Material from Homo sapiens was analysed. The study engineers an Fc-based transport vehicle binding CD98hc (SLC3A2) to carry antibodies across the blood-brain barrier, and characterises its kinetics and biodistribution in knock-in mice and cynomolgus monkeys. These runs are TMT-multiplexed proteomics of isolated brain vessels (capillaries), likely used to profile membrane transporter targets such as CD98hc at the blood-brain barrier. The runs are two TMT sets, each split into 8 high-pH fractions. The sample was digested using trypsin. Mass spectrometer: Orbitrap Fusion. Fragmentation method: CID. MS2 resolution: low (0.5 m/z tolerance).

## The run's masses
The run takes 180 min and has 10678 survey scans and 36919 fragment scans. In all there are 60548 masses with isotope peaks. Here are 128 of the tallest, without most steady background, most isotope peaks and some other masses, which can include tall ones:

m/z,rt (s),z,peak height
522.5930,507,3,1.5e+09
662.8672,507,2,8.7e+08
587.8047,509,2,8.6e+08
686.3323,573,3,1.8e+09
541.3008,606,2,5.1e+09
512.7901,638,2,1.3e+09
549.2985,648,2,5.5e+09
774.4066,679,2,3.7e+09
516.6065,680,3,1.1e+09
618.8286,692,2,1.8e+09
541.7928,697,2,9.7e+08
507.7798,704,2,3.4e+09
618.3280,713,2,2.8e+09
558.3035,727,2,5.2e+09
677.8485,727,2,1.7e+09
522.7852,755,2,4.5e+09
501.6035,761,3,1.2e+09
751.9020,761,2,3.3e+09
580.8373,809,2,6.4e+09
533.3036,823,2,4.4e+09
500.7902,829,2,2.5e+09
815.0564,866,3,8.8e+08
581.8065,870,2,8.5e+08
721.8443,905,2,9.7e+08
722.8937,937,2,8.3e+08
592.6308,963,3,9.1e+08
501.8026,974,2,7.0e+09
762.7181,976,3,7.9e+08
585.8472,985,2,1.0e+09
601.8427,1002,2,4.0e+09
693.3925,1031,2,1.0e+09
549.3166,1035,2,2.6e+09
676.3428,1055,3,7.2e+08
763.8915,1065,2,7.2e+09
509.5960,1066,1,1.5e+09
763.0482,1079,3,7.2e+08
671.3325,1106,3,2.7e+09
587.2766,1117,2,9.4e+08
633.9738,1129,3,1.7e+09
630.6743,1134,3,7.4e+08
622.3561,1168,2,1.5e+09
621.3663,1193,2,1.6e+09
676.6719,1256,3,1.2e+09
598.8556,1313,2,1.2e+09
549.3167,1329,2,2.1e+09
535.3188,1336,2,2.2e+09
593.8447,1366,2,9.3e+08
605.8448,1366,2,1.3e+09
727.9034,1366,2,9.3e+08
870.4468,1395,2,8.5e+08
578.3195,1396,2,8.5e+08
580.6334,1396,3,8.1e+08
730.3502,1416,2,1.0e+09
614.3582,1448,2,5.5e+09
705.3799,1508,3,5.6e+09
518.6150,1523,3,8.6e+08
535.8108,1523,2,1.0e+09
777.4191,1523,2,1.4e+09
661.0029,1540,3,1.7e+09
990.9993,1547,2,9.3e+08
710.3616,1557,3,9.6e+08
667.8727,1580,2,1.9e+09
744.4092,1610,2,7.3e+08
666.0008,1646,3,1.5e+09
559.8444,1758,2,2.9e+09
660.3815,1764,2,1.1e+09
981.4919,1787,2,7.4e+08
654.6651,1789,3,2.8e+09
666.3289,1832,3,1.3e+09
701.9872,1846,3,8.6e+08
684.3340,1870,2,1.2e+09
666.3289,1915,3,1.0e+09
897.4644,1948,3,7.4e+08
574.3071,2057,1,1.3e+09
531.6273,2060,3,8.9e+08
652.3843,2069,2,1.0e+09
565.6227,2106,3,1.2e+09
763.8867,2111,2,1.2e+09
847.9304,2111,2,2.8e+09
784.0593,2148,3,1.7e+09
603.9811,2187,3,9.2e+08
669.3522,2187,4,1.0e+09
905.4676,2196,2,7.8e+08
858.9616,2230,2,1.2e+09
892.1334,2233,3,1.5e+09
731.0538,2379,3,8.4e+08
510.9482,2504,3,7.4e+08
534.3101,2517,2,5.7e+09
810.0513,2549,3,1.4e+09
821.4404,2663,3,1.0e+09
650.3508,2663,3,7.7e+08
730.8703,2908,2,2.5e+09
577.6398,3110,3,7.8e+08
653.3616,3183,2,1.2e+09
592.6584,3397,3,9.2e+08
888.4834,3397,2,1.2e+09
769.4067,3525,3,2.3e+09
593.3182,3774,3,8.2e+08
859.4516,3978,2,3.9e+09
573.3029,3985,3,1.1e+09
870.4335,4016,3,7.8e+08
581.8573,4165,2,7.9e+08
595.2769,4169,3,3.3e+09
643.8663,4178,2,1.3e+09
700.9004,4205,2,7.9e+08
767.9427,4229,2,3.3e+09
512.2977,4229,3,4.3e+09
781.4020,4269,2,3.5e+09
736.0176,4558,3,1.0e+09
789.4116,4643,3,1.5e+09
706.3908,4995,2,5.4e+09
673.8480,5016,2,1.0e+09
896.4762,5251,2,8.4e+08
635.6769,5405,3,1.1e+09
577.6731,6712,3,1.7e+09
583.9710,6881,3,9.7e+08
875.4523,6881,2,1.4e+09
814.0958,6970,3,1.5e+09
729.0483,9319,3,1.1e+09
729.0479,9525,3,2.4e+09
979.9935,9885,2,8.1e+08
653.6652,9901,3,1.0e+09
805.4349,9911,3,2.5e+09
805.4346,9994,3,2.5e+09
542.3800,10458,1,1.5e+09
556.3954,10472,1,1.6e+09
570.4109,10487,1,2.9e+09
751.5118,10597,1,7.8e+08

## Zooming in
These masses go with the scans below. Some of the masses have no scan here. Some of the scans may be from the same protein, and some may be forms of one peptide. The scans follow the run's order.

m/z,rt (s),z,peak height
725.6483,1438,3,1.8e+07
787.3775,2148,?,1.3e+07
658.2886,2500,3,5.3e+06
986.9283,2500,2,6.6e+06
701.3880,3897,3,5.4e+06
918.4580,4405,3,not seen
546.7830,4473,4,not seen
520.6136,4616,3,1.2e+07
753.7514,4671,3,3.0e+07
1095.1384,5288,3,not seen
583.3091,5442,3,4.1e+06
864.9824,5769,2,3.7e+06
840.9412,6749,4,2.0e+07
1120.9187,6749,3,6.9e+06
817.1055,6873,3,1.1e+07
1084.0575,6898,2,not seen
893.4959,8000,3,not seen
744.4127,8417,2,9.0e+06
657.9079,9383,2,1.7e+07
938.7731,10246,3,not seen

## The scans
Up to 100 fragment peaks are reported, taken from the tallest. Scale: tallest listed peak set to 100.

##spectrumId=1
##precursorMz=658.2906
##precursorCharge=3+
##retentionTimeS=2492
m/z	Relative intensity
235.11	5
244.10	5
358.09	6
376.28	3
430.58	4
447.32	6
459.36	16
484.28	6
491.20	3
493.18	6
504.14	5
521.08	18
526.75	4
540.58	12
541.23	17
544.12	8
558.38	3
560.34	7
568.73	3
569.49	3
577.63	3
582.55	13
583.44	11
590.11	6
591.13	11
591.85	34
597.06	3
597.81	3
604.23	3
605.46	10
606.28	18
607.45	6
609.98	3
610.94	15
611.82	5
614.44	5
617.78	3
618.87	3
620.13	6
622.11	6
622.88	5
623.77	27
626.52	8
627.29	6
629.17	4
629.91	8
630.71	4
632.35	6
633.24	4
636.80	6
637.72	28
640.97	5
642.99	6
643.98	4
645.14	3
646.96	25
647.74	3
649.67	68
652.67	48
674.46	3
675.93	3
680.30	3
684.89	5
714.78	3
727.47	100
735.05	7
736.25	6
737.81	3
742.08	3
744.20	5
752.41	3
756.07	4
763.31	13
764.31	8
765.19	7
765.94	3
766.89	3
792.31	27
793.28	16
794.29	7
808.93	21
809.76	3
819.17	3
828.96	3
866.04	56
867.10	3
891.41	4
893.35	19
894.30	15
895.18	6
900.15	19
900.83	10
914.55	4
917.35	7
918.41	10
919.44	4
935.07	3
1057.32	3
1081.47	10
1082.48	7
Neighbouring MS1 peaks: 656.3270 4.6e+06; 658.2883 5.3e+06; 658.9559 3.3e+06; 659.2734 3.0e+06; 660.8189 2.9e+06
Ion assignments: y4 491.20 | y5 +D 606.28 | y8 +TGE 893.35 | b4 763.31 | b6 +PG 917.35 | b6^2 459.36 | b7^2 +Y 541.23 | b8^2 +T 591.13 | b14^2 900.15 | b9-H2O^2 610.94 | y7 or y14^2 792.31 | y5 13C 607.45 | b4 13C 764.31
Best match: [TMT6plex]-C[Carbamidomethyl]VC[Carbamidomethyl]NPGYTGEDC[Carbamidomethyl]GVR, probability 0.99
Source protein: Tenascin-X (TNXB, P22105)

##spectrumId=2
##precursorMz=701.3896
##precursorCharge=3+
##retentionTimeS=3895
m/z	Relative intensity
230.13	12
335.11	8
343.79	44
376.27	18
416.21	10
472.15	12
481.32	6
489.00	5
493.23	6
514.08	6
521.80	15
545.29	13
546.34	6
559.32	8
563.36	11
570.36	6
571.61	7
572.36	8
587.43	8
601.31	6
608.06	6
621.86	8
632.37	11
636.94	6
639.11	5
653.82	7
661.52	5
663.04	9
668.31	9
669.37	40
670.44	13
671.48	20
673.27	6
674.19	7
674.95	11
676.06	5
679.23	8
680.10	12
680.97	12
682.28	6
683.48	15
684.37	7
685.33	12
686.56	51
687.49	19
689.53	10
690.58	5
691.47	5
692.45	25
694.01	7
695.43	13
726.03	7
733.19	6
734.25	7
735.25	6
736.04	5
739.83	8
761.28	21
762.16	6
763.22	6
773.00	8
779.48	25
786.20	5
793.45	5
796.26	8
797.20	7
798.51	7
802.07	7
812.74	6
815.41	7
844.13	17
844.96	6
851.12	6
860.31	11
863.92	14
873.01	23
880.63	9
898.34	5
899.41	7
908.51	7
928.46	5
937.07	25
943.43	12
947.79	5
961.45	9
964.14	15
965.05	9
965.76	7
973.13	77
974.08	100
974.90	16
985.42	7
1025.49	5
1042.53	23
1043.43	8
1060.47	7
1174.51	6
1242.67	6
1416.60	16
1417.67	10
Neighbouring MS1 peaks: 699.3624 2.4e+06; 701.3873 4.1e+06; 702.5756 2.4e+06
Ion assignments: y1 +K[TMT6plex] 376.27 | y4 +PGR 686.56 | y4^2 343.79 | y5 +E 815.41 | y6 +L 928.46 | y7 +G 985.42 | y8 +G 1042.53 | y10 +TV 1242.67 | y10^2 621.86 | y11^2 +V 671.48 | y13^2 +SE 779.48 | y14^2 +E 844.13 | y15^2 +E 908.51 | b2 +[TMT6plex]-GE 416.21 | b3 +E 545.29 | b4 +S 632.37 | b5 +E 761.28 | b6 +V 860.31 | b7 +T 961.45 | b8 +V 1060.47 | b9^2 +G 559.32 | b10 +G 1174.51 | b12 +LE 1416.60 | b15^2 +PGR 863.92 | y3-NH3 572.36 | y4-H2O 668.31 | y4-NH3 669.37 | y5-NH3 798.51 | b7-H2O 943.43 | y8^2 or b8-H2O^2 521.80 | precursor-H2O^3 695.43 | b3 13C 546.34 | y4-NH3 13C 670.44 | y4 13C 687.49 | b5 13C 762.16 | y8 13C 1043.43 | b12 13C 1417.67
Best match: [TMT6plex]-GEESEVTVGGLEPGRK[TMT6plex], probability 0.99
Source protein: Tenascin-X (TNXB, P22105)

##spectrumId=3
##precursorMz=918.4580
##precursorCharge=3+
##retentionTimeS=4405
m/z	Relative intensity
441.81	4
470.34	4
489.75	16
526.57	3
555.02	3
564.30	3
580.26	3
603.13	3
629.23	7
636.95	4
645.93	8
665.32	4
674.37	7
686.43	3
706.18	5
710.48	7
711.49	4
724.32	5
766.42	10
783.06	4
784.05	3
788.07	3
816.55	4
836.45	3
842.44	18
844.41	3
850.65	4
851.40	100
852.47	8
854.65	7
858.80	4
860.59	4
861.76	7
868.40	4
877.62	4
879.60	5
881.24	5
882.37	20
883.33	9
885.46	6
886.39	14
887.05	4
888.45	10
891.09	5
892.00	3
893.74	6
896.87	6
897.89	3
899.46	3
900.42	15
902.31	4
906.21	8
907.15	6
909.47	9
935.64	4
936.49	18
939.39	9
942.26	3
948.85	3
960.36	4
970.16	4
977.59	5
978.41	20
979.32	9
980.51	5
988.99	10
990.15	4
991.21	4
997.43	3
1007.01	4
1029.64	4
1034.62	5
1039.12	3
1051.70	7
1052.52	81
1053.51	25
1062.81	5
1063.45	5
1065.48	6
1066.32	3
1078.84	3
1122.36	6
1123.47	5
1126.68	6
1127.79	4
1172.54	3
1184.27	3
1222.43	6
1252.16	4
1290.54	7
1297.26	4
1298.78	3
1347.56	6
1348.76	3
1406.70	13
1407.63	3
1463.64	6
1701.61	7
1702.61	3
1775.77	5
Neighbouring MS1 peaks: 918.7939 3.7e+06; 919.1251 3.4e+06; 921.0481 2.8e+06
Ion assignments: no assignments
Best match: no confident match

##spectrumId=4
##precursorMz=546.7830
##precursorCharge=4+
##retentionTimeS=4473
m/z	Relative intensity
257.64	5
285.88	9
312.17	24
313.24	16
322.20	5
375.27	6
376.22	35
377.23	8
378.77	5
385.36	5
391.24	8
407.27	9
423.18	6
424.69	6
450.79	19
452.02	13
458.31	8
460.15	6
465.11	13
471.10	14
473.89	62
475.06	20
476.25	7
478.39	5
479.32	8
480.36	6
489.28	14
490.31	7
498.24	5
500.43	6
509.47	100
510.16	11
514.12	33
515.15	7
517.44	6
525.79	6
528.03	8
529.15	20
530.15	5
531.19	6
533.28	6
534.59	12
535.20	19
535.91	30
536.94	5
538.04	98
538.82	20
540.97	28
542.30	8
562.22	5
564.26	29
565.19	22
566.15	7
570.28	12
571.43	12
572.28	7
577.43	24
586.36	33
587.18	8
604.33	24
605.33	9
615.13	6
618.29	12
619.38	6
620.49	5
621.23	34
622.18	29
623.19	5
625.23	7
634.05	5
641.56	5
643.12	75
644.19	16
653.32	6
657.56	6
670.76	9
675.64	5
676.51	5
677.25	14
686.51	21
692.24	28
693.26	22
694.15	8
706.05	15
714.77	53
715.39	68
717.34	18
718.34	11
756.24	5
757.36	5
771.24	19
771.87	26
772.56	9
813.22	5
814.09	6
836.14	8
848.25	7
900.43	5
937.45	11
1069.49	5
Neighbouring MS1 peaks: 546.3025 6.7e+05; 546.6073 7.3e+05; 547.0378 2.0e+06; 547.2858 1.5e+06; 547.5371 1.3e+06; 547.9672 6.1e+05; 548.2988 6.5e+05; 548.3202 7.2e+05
Ion assignments: y2 +HR 312.17 | y4 +SD 514.12 | y5 +E 643.12 | y6 +L 756.24 | y7 +G 813.22 | y7^2 407.27 | y8 +S 900.43 | y8^2 450.79 | b7^2 479.32 | b8^2 +I 535.91 | b9^2 +T 586.36 | b11^2 +LS 686.51 | b12^2 +G 714.77 | b13^2 +L 771.87 | b17^3 670.76 | y5-H2O 625.23 | b9-H2O^2 577.43 | y4 13C 515.15 | y5 13C 644.19
Best match: [TMT6plex]-IGGDRNDITLSGLESDHR, probability 0.90
Source protein: Tenascin-X (TNXB, P22105)

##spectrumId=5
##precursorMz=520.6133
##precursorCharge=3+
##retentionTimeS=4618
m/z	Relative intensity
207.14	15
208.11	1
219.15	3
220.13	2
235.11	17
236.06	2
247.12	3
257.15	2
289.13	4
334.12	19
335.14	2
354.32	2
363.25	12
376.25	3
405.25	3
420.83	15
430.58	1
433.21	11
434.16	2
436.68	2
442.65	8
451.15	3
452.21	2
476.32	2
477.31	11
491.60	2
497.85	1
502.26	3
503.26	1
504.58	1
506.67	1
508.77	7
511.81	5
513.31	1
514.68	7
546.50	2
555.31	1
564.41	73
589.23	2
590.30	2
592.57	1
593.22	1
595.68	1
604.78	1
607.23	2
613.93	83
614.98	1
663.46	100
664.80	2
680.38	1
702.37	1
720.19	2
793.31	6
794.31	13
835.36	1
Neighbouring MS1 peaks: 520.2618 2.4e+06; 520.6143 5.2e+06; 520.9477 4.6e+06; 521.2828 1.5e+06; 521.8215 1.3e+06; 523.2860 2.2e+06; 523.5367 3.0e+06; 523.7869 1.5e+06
Ion assignments: y1 +K[TMT6plex] 376.25 | y4^2 +PDH 363.25 | y5^2 +D 420.83 | y6^2 +L 477.31 | y8^2 +SS 564.41 | y9^2 +V 613.93 | y10^2 +V 663.46 | y10^3 442.65 | b2 +SF 235.11 | b3 +V 334.12 | b4 +V 433.21 | b6 +SS 607.23 | y7-H2O^2 511.81 | b5-H2O 502.26 | a2 207.14 | a4 405.25 | b4 13C 434.16 | b5-H2O 13C 503.26
Best match: SFVVSSLDPDHK[TMT6plex], probability 0.99
Source protein: Tenascin-X (TNXB, P22105)

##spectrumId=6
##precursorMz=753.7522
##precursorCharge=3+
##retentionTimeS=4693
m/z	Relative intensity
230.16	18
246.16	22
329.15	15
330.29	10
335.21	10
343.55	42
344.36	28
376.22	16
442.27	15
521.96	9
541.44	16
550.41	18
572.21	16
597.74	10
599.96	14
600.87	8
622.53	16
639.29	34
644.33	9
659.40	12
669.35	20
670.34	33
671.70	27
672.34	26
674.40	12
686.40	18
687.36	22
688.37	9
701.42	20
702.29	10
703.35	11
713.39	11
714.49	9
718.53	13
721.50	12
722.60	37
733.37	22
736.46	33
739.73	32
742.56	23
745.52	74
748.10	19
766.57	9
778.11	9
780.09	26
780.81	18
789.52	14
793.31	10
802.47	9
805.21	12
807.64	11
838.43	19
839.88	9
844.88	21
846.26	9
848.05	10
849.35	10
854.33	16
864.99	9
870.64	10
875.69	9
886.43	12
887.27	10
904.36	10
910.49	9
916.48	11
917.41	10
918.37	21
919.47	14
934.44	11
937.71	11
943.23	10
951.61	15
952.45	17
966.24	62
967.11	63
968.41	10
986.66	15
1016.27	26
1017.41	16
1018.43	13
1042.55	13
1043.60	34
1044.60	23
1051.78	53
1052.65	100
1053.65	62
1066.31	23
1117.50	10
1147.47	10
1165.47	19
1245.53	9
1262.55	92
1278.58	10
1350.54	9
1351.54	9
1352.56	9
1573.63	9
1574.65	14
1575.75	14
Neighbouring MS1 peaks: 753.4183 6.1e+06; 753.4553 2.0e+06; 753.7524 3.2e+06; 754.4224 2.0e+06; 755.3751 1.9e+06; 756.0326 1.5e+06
Ion assignments: no assignments
Best match: no confident match

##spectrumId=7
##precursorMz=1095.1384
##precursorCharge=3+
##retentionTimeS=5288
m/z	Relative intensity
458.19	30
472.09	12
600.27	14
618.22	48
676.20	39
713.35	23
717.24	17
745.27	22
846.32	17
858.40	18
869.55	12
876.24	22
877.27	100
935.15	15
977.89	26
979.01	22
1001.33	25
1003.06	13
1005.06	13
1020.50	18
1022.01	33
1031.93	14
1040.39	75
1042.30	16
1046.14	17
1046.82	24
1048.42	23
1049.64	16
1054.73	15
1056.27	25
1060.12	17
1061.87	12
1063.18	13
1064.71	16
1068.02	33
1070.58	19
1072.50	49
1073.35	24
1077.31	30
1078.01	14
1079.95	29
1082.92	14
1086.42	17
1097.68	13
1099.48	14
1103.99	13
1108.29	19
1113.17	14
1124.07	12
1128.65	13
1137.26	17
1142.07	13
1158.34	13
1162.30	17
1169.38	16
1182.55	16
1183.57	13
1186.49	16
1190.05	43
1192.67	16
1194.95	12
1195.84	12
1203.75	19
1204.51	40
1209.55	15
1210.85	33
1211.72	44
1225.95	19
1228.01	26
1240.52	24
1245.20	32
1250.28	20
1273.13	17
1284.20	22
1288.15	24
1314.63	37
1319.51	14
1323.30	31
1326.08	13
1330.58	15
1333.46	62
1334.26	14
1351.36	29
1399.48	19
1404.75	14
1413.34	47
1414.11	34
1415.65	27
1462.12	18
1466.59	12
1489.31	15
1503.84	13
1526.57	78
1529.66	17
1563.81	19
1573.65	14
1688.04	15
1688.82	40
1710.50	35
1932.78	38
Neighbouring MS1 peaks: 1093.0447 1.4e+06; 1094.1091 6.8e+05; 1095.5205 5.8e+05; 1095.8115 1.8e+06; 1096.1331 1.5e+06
Ion assignments: y4 458.19 | y5 +C[Carbamidomethyl] 618.22 | y6 +V 717.24 | y7 +C[Carbamidomethyl] 877.27 | y8 +Y 1040.39 | y11 +SSH 1351.36 | y11^2 676.20 | y12 +D 1466.59 | y14 +DE 1710.50 | y18^2 1078.01 | y20^2 +AG 1142.07 | b3 +[TMT6plex]-LEQ 600.27 | b4 +L 713.35 | b7 +C[Carbamidomethyl]QA 1072.50 | b9 +GG 1186.49 | b10 +Q 1314.63 | b12 +C[Carbamidomethyl]V 1573.65 | b13 +D 1688.82 | b15 +ED 1932.78 | b19^2 1204.51 | b20^2 +C[Carbamidomethyl] 1284.20 | b22^2 +VC[Carbamidomethyl] 1413.34 | b24^2 +PE 1526.57 | b19-H2O^2 1194.95 | b22-H2O^2 1404.75 | b6 or b16-H2O^2 1001.33 | b23^2 or y25-H2O^2 1462.12 | b7 13C 1073.35
Best match: [TMT6plex]-LEQLC[Carbamidomethyl]QAGGQC[Carbamidomethyl]VDEDSSHYC[Carbamidomethyl]VC[Carbamidomethyl]PEGR, probability 0.99
Source protein: Neurogenic locus notch homolog protein 3 (NOTCH3, Q9UM47)

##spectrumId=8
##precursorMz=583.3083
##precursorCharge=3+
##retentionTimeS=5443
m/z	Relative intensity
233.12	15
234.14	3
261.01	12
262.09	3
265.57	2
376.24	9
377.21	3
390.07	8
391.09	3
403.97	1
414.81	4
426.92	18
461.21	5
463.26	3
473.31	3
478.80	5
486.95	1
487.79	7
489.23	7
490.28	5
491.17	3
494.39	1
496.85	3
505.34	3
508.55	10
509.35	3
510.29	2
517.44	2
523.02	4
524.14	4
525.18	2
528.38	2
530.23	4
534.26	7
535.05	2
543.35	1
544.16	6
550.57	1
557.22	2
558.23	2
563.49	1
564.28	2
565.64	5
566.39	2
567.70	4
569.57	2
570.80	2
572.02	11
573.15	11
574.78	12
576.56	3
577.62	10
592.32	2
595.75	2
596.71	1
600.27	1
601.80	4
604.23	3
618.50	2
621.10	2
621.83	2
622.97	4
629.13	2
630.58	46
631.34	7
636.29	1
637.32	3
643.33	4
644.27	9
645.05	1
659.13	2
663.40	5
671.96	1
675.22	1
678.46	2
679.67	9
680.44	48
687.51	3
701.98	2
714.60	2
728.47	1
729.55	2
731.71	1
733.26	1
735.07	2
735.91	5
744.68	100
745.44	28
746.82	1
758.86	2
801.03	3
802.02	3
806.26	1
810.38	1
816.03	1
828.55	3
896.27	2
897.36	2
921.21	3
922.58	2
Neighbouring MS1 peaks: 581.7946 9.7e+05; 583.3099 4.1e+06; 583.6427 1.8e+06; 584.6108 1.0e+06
Ion assignments: y1 +K[TMT6plex] 376.24 | y5^2 426.92 | y6^2 +Y 508.55 | y9^2 +VDE 679.67 | y10^2 +E 744.68 | b2 +FL 261.01 | b3 +E 390.07 | b5 +VD 604.23 | a2 233.12 | y8^2 or b10^2 630.58 | y1 13C 377.21 | b3 13C 391.09
Best match: FLEVDEYPEHIK[TMT6plex], probability 0.98
Source protein: Ubiquitin carboxyl-terminal hydrolase 47 (USP47, Q96K76)

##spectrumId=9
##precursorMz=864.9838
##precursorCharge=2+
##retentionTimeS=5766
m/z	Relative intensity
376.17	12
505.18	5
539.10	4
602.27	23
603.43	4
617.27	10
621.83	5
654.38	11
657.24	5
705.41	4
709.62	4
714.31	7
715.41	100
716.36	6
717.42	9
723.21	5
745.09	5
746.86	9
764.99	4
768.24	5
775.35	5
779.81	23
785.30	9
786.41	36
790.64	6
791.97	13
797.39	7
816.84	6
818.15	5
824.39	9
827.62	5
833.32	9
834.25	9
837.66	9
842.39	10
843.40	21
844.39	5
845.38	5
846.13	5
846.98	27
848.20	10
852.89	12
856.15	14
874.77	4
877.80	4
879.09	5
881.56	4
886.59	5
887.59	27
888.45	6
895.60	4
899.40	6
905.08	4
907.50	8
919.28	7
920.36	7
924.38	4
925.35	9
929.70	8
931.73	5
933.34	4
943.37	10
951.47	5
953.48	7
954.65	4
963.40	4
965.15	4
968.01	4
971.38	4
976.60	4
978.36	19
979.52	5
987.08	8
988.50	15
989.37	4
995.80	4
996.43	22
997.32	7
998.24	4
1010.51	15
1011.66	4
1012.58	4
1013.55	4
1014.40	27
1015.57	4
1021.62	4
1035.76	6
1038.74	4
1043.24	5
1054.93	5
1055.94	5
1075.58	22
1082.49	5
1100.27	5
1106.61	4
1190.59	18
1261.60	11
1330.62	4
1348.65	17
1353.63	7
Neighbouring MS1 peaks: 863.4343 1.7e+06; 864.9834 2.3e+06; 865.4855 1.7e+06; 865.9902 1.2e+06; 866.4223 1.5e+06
Ion assignments: y1 +K[TMT6plex] 376.17 | y2 +E 505.18 | y4 +PL 715.41 | y5 +A 786.41 | y6 +T 887.59 | y7 +T 988.50 | y8 +S 1075.58 | y9 +D 1190.59 | y10 +A 1261.60 | y11 +S 1348.65 | y13^2 +PI 779.81 | b7 654.38 | b9 +ST 842.39 | b10 +T 943.37 | b11 +A 1014.40 | b14 +PLE 1353.63 | y11-H2O 1330.62 | b8-H2O 723.21 | b9-H2O 824.39 | b10-H2O 925.35 | b11-H2O 996.43 | precursor-H2O^2 856.15 | y4 13C 716.36 | y6 13C 888.45 | y7 13C 989.37 | b11-H2O 13C 997.32 | b11 13C 1015.57
Best match: LGPISADSTTAPLEK[TMT6plex], probability 0.99
Source protein: Tenascin-X (TNXB, P22105)

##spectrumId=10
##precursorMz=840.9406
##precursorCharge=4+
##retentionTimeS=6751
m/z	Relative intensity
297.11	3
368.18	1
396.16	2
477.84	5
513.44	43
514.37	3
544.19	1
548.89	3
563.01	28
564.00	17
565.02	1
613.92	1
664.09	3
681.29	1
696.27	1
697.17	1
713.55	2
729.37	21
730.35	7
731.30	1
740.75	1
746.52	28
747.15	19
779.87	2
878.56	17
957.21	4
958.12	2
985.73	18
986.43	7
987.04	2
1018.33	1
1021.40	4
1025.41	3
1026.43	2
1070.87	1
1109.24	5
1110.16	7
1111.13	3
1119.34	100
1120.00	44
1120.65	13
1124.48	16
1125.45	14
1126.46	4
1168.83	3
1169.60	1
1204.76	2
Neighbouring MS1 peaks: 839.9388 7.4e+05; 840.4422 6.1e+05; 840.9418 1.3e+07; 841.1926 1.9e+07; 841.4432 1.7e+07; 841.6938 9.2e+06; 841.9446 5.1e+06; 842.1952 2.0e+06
Ion assignments: y10^2 664.09 | y11^2 +V 713.55 | y15^2 957.21 | y16^2 +G 985.73 | y17^2 +A 1021.40 | y19^2 +PV 1119.34 | y19^3 746.52 | y20^2 +V 1168.83 | b5 729.37 | b8 +PQA 1025.41 | b8^2 513.44 | b9 +V 1124.48 | b9^2 563.01 | y19-H2O^2 1110.16 | b5 13C 730.35 | b8 13C 1026.43 | b9 13C 1125.45
Best match: [TMT6plex]-DAQGQPQAVPVAGDENEVTVPGLDPDRK[TMT6plex], probability 0.90
Source protein: Tenascin-X (TNXB, P22105)

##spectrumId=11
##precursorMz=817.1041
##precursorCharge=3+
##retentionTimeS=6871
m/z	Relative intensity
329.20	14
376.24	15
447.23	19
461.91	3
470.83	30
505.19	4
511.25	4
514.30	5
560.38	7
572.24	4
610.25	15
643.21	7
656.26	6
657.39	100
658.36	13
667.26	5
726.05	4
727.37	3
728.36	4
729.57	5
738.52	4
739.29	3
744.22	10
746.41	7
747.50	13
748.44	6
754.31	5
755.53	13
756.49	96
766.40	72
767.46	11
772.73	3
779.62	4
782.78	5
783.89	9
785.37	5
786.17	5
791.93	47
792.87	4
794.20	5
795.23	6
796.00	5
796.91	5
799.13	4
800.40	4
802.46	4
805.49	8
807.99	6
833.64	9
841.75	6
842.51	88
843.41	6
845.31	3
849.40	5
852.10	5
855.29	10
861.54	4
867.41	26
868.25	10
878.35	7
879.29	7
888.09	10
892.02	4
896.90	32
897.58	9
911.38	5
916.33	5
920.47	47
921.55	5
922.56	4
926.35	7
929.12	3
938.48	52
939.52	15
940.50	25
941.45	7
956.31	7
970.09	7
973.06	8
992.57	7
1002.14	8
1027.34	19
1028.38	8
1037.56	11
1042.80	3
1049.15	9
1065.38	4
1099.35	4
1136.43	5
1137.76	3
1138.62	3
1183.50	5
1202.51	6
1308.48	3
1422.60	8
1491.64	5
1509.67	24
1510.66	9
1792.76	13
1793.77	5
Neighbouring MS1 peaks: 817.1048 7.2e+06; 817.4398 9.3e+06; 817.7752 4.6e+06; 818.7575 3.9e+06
Ion assignments: y1 +K[TMT6plex] 376.24 | y2 +A 447.23 | y3 +L 560.38 | y4 +P 657.39 | y4^2 329.20 | y5 +A 728.36 | y7 +PD 940.50 | y7^2 470.83 | y8 +S 1027.34 | y8^2 514.30 | y12^2 756.49 | y13^2 +A 791.93 | y14^2 +T 842.51 | y15^2 +V 892.02 | y16^2 +G 920.47 | y17^2 +V 970.09 | y19^2 +SA 1049.15 | b6 511.25 | b7 +V 610.25 | b8 +G 667.26 | b9 +V 766.40 | b10 +T 867.41 | b11 +A 938.48 | b15 1422.60 | b16 +S 1509.67 | b16^2 755.53 | b18^2 +PD 861.54 | b19 +A 1792.76 | b19^2 896.90 | b22^2 +PLA 1037.56 | y12-H2O^2 747.50 | b10-H2O 849.40 | b16-H2O 1491.64 | b19-H2O^2 888.09 | y4 13C 658.36 | b9 13C 767.46 | b10 13C 868.25 | b11 13C 939.52 | y7 13C 941.45 | y8 13C 1028.38 | b16 13C 1510.66 | b19 13C 1793.77
Best match: VGPVSAVGVTAPEEESPDAPLAK[TMT6plex], probability 0.99
Source protein: Tenascin-X (TNXB, P22105)

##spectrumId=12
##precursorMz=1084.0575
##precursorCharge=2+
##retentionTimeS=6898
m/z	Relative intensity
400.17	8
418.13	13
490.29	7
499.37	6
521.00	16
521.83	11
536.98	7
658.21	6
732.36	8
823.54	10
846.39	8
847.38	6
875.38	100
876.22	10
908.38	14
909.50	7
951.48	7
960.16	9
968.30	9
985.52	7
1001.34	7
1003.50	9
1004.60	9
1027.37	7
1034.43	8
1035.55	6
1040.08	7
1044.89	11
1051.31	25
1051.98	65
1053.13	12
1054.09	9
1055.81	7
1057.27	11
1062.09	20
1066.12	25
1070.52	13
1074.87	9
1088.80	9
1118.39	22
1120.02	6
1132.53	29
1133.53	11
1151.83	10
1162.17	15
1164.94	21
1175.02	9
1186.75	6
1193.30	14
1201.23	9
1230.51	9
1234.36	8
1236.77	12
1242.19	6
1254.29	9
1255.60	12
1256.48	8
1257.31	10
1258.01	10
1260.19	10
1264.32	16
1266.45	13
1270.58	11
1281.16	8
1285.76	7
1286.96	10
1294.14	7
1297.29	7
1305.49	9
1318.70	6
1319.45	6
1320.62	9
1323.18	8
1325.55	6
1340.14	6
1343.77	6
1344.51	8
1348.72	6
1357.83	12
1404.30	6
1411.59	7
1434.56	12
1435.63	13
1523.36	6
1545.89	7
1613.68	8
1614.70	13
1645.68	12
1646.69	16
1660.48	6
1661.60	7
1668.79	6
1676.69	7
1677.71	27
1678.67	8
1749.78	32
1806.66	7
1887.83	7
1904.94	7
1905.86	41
Ion assignments: y4 490.29 | y7 +LQD 846.39 | y9 +TS 1034.43 | y13 1434.56 | b5 732.36 | b8 +GTI 1003.50 | b9 +E 1132.53 | b11 +TS 1320.62 | b14 +LQD 1676.69 | b16 +ID 1904.94 | y14-NH3 1545.89 | b3-H2O 499.37 | b8-H2O 985.52 | b16-NH3 1887.83 | precursor-H2O^2 1074.87 | y9 13C 1035.55 | b9 13C 1133.53 | y13 13C 1435.63
Best match: [TMT6plex]-LSSSQGTIETSLQDIDSR via the M+1 peak, probability 0.30; or [TMT6plex]-LSSSQGTIETSLQ[Deamidated]DIDSR, probability 0.10
The 1 Da shift has two readings: isotope or deamidation.
Source protein: Serine/threonine-protein kinase TBK1 (TBK1, Q9UHD2), if the peptide is right

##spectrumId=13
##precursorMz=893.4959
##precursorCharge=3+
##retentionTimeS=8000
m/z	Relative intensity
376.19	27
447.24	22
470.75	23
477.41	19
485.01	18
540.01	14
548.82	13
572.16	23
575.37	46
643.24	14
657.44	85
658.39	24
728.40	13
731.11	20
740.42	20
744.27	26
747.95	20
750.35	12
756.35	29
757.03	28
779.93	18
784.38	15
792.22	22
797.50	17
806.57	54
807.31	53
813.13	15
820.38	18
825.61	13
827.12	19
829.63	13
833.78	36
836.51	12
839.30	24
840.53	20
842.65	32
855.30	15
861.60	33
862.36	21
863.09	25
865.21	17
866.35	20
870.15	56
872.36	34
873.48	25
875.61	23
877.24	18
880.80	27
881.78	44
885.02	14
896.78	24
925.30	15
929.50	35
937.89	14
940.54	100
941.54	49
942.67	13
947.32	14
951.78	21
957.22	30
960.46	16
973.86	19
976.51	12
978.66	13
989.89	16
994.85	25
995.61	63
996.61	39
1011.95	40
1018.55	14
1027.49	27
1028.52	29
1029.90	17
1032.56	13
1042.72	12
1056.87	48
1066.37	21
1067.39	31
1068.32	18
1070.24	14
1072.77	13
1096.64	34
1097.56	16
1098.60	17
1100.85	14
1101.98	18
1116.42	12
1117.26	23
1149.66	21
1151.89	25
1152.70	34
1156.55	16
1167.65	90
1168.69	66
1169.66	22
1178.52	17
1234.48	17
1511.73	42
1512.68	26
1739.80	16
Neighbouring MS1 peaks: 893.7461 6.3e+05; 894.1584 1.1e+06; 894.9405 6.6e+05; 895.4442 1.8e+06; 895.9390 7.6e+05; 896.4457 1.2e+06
Against scan 11, this peptide measures about 229.18 Da heavier. The peaks in common include scan 11's y4, y5, y7, y7^2, y8, y12^2, y13^2 and y14^2. Shifted by that mass, divided by the ion's charge: that scan's b6 to 740.42, b9 to 995.61, b10 to 1096.64, b11 to 1167.65, b16^2 to 870.15.
Ion assignments: y1 +K[TMT6plex] 376.19 | y2 +A 447.24 | y4 +PL 657.44 | y5 +A 728.40 | y7 +PD 940.54 | y7^2 470.75 | y8 +S 1027.49 | y9 +E 1156.55 | y12 +PEE 1511.73 | y12^2 756.35 | y13^2 +A 792.22 | y14^2 +T 842.65 | y20^2 1098.60 | b6 740.42 | b9 +VGV 995.61 | b10 +T 1096.64 | b11 +A 1167.65 | b16^2 870.15 | b19^2 +PDA 1011.95 | b11-H2O 1149.66 | b11-H2O^2 575.37 | y4 13C 658.39 | y7 13C 941.54 | b9 13C 996.61 | b10 13C 1097.56 | b11 13C 1168.69 | y12 13C 1512.68
Best match: [TMT6plex]-VGPVSAVGVTAPEEESPDAPLAK[TMT6plex], probability 0.99
Source protein: Tenascin-X (TNXB, P22105)

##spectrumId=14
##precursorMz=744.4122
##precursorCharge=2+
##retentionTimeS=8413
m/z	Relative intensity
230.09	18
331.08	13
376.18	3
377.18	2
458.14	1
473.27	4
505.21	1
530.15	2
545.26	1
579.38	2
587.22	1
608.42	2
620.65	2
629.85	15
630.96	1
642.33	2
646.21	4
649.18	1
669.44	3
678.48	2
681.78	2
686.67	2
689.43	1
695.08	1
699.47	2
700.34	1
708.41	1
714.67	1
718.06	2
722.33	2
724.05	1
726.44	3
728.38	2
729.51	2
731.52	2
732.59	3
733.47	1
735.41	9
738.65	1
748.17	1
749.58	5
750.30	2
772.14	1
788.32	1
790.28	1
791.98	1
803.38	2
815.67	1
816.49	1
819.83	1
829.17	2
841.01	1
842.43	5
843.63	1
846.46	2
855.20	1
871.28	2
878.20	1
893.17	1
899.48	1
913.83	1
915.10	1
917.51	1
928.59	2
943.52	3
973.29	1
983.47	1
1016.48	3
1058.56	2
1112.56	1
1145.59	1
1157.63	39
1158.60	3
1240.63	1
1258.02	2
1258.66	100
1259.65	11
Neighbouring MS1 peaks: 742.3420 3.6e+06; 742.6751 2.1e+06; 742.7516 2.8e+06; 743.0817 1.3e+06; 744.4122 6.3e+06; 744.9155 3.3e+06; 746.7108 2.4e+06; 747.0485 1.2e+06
Ion assignments: y2 +PN 230.09 | y3 +T 331.08 | y6 +TDV 646.21 | b6 842.43 | b7 +T 943.52 | b8 +D 1058.56 | b9 +V 1157.63 | b10 +T 1258.66 | b5-NH3 726.44 | precursor-H2O^2 735.41 | b9 13C 1158.60 | b10 13C 1259.65
Best match: [TMT6plex]-LGELTVTDVTPN, probability 0.99
Source protein: Tenascin-X (TNXB, P22105)

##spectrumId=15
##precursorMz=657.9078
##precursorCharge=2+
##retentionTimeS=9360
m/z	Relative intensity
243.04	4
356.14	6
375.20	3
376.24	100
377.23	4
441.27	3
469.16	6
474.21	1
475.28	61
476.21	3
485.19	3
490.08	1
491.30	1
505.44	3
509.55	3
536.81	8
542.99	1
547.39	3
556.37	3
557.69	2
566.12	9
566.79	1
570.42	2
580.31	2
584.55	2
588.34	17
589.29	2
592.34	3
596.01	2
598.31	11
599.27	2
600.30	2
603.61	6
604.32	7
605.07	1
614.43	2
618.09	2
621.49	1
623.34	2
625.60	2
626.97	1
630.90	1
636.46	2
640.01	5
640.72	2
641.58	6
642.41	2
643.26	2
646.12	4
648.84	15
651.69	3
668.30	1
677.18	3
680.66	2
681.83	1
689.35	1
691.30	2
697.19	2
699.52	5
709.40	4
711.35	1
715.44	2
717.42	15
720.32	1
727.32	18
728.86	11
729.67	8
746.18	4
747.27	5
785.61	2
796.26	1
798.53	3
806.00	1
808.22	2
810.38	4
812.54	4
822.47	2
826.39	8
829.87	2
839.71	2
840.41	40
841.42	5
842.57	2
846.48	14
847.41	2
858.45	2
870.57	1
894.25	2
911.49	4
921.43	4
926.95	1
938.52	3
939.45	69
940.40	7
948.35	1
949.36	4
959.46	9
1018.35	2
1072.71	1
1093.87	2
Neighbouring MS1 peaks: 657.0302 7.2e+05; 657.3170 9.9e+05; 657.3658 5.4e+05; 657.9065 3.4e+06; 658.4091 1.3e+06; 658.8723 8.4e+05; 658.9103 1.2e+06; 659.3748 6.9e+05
Ion assignments: y1 +K[TMT6plex] 376.24 | y2 +V 475.28 | y3 +L 588.34 | y4 +E 717.42 | y5 +E 846.48 | y6 +L 959.46 | y7^2 +I 536.81 | b2 +LE 243.04 | b3 +I 356.14 | b4 +L 469.16 | b5 +E 598.31 | b6 +E 727.32 | b7 +L 840.41 | b8 +V 939.45 | b6-H2O 709.40 | b7-H2O 822.47 | b8-H2O 921.43 | a4 441.27 | a8 911.49 | precursor-H2O^2 648.84 | y1 13C 377.23 | y2 13C 476.21 | y3 13C 589.29 | b5 13C 599.27 | b7 13C 841.42 | y5 13C 847.41 | b8 13C 940.40
Best match: LEILEELVK[TMT6plex], probability 0.99
Source protein: Tenascin-X (TNXB, P22105)

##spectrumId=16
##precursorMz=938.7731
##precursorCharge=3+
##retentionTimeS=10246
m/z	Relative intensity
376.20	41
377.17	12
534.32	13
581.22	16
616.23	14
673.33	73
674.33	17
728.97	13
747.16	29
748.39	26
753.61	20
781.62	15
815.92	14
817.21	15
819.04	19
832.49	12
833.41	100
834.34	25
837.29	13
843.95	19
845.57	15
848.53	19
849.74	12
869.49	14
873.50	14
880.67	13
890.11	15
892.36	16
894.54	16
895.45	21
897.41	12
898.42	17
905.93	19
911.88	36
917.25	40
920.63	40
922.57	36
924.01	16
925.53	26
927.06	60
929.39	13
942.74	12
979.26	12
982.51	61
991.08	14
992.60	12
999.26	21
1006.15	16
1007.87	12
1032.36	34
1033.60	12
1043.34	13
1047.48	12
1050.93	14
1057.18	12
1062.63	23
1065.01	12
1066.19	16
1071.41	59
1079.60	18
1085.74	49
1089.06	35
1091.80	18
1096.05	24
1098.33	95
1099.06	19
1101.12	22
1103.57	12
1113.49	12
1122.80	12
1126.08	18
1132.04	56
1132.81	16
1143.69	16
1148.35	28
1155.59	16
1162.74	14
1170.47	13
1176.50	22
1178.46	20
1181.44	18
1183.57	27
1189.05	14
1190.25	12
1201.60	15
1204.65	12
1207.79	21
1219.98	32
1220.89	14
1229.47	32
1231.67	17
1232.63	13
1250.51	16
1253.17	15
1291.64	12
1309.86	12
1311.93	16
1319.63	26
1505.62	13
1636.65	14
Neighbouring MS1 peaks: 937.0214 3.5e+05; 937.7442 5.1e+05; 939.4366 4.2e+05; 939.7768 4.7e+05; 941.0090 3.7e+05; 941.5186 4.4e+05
Ion assignments: y1 +K[TMT6plex] 376.20 | y4 +PEA 673.33 | y5 +C[Carbamidomethyl] 833.41 | y8 +DTE 1178.46 | y13^2 892.36 | y15^2 +EV 1006.15 | b4 616.23 | b8 1032.36 | b9 +A 1103.57 | b11 +TD 1319.63 | b12 +W 1505.62 | b13 +M 1636.65 | b13^2 819.04 | b15^2 +DT 927.06 | b17^2 +EC[Carbamidomethyl] 1071.41 | b20^2 +PEA 1219.98 | b16-H2O^2 982.51 | y1 13C 377.17 | y4 13C 674.33 | y5 13C 834.34
Best match: [TMT6plex]-GESLMGEVATDWMDTEC[Carbamidomethyl]PEAK[TMT6plex], probability 0.99
Source protein: Neurogenic locus notch homolog protein 3 (NOTCH3, Q9UM47)

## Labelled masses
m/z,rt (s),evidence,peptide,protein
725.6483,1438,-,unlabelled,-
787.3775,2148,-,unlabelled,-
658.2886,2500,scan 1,[TMT6plex]-C[Carbamidomethyl]VC[Carbamidomethyl]NPGYTGEDC[Carbamidomethyl]GVR,TNXB
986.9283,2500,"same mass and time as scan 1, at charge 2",[TMT6plex]-C[Carbamidomethyl]VC[Carbamidomethyl]NPGYTGEDC[Carbamidomethyl]GVR,TNXB
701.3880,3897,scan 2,[TMT6plex]-GEESEVTVGGLEPGRK[TMT6plex],TNXB
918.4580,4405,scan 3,unlabelled,-
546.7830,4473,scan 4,[TMT6plex]-IGGDRNDITLSGLESDHR,TNXB
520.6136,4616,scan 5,SFVVSSLDPDHK[TMT6plex],TNXB
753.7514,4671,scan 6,unlabelled,-
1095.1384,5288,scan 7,[TMT6plex]-LEQLC[Carbamidomethyl]QAGGQC[Carbamidomethyl]VDEDSSHYC[Carbamidomethyl]VC[Carbamidomethyl]PEGR,NOTCH3
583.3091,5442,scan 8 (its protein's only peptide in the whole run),FLEVDEYPEHIK[TMT6plex],USP47 (rests on one peptide)
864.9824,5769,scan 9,LGPISADSTTAPLEK[TMT6plex],TNXB
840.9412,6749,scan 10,[TMT6plex]-DAQGQPQAVPVAGDENEVTVPGLDPDRK[TMT6plex],TNXB
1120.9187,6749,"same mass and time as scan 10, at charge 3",[TMT6plex]-DAQGQPQAVPVAGDENEVTVPGLDPDRK[TMT6plex],TNXB
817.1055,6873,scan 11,VGPVSAVGVTAPEEESPDAPLAK[TMT6plex],TNXB
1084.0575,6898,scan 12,[TMT6plex]-LSSSQGTIETSLQDIDSR via the M+1 peak (only a guess),"TBK1, if the peptide is right"
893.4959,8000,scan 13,[TMT6plex]-VGPVSAVGVTAPEEESPDAPLAK[TMT6plex],TNXB
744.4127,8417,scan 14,[TMT6plex]-LGELTVTDVTPN,TNXB
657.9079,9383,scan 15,LEILEELVK[TMT6plex],TNXB
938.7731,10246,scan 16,[TMT6plex]-GESLMGEVATDWMDTEC[Carbamidomethyl]PEAK[TMT6plex],NOTCH3

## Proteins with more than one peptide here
- Scans 1, 2, 4, 5, 9, 10, 11, 13, 14 and 15: 9 peptides of Tenascin-X (TNXB, P22105). These scans cover residues 107-115, 295-309, 1211-1222, 1297-1324, 1477-1488, 1927-1944, 2143-2158, 2172-2194 and 3432-3446 of its 4244 residues.
- Scans 7 and 16: 2 peptides of Neurogenic locus notch homolog protein 3 (NOTCH3, Q9UM47). These scans cover residues 1051-1076 and 1710-1730 of its 2321 residues.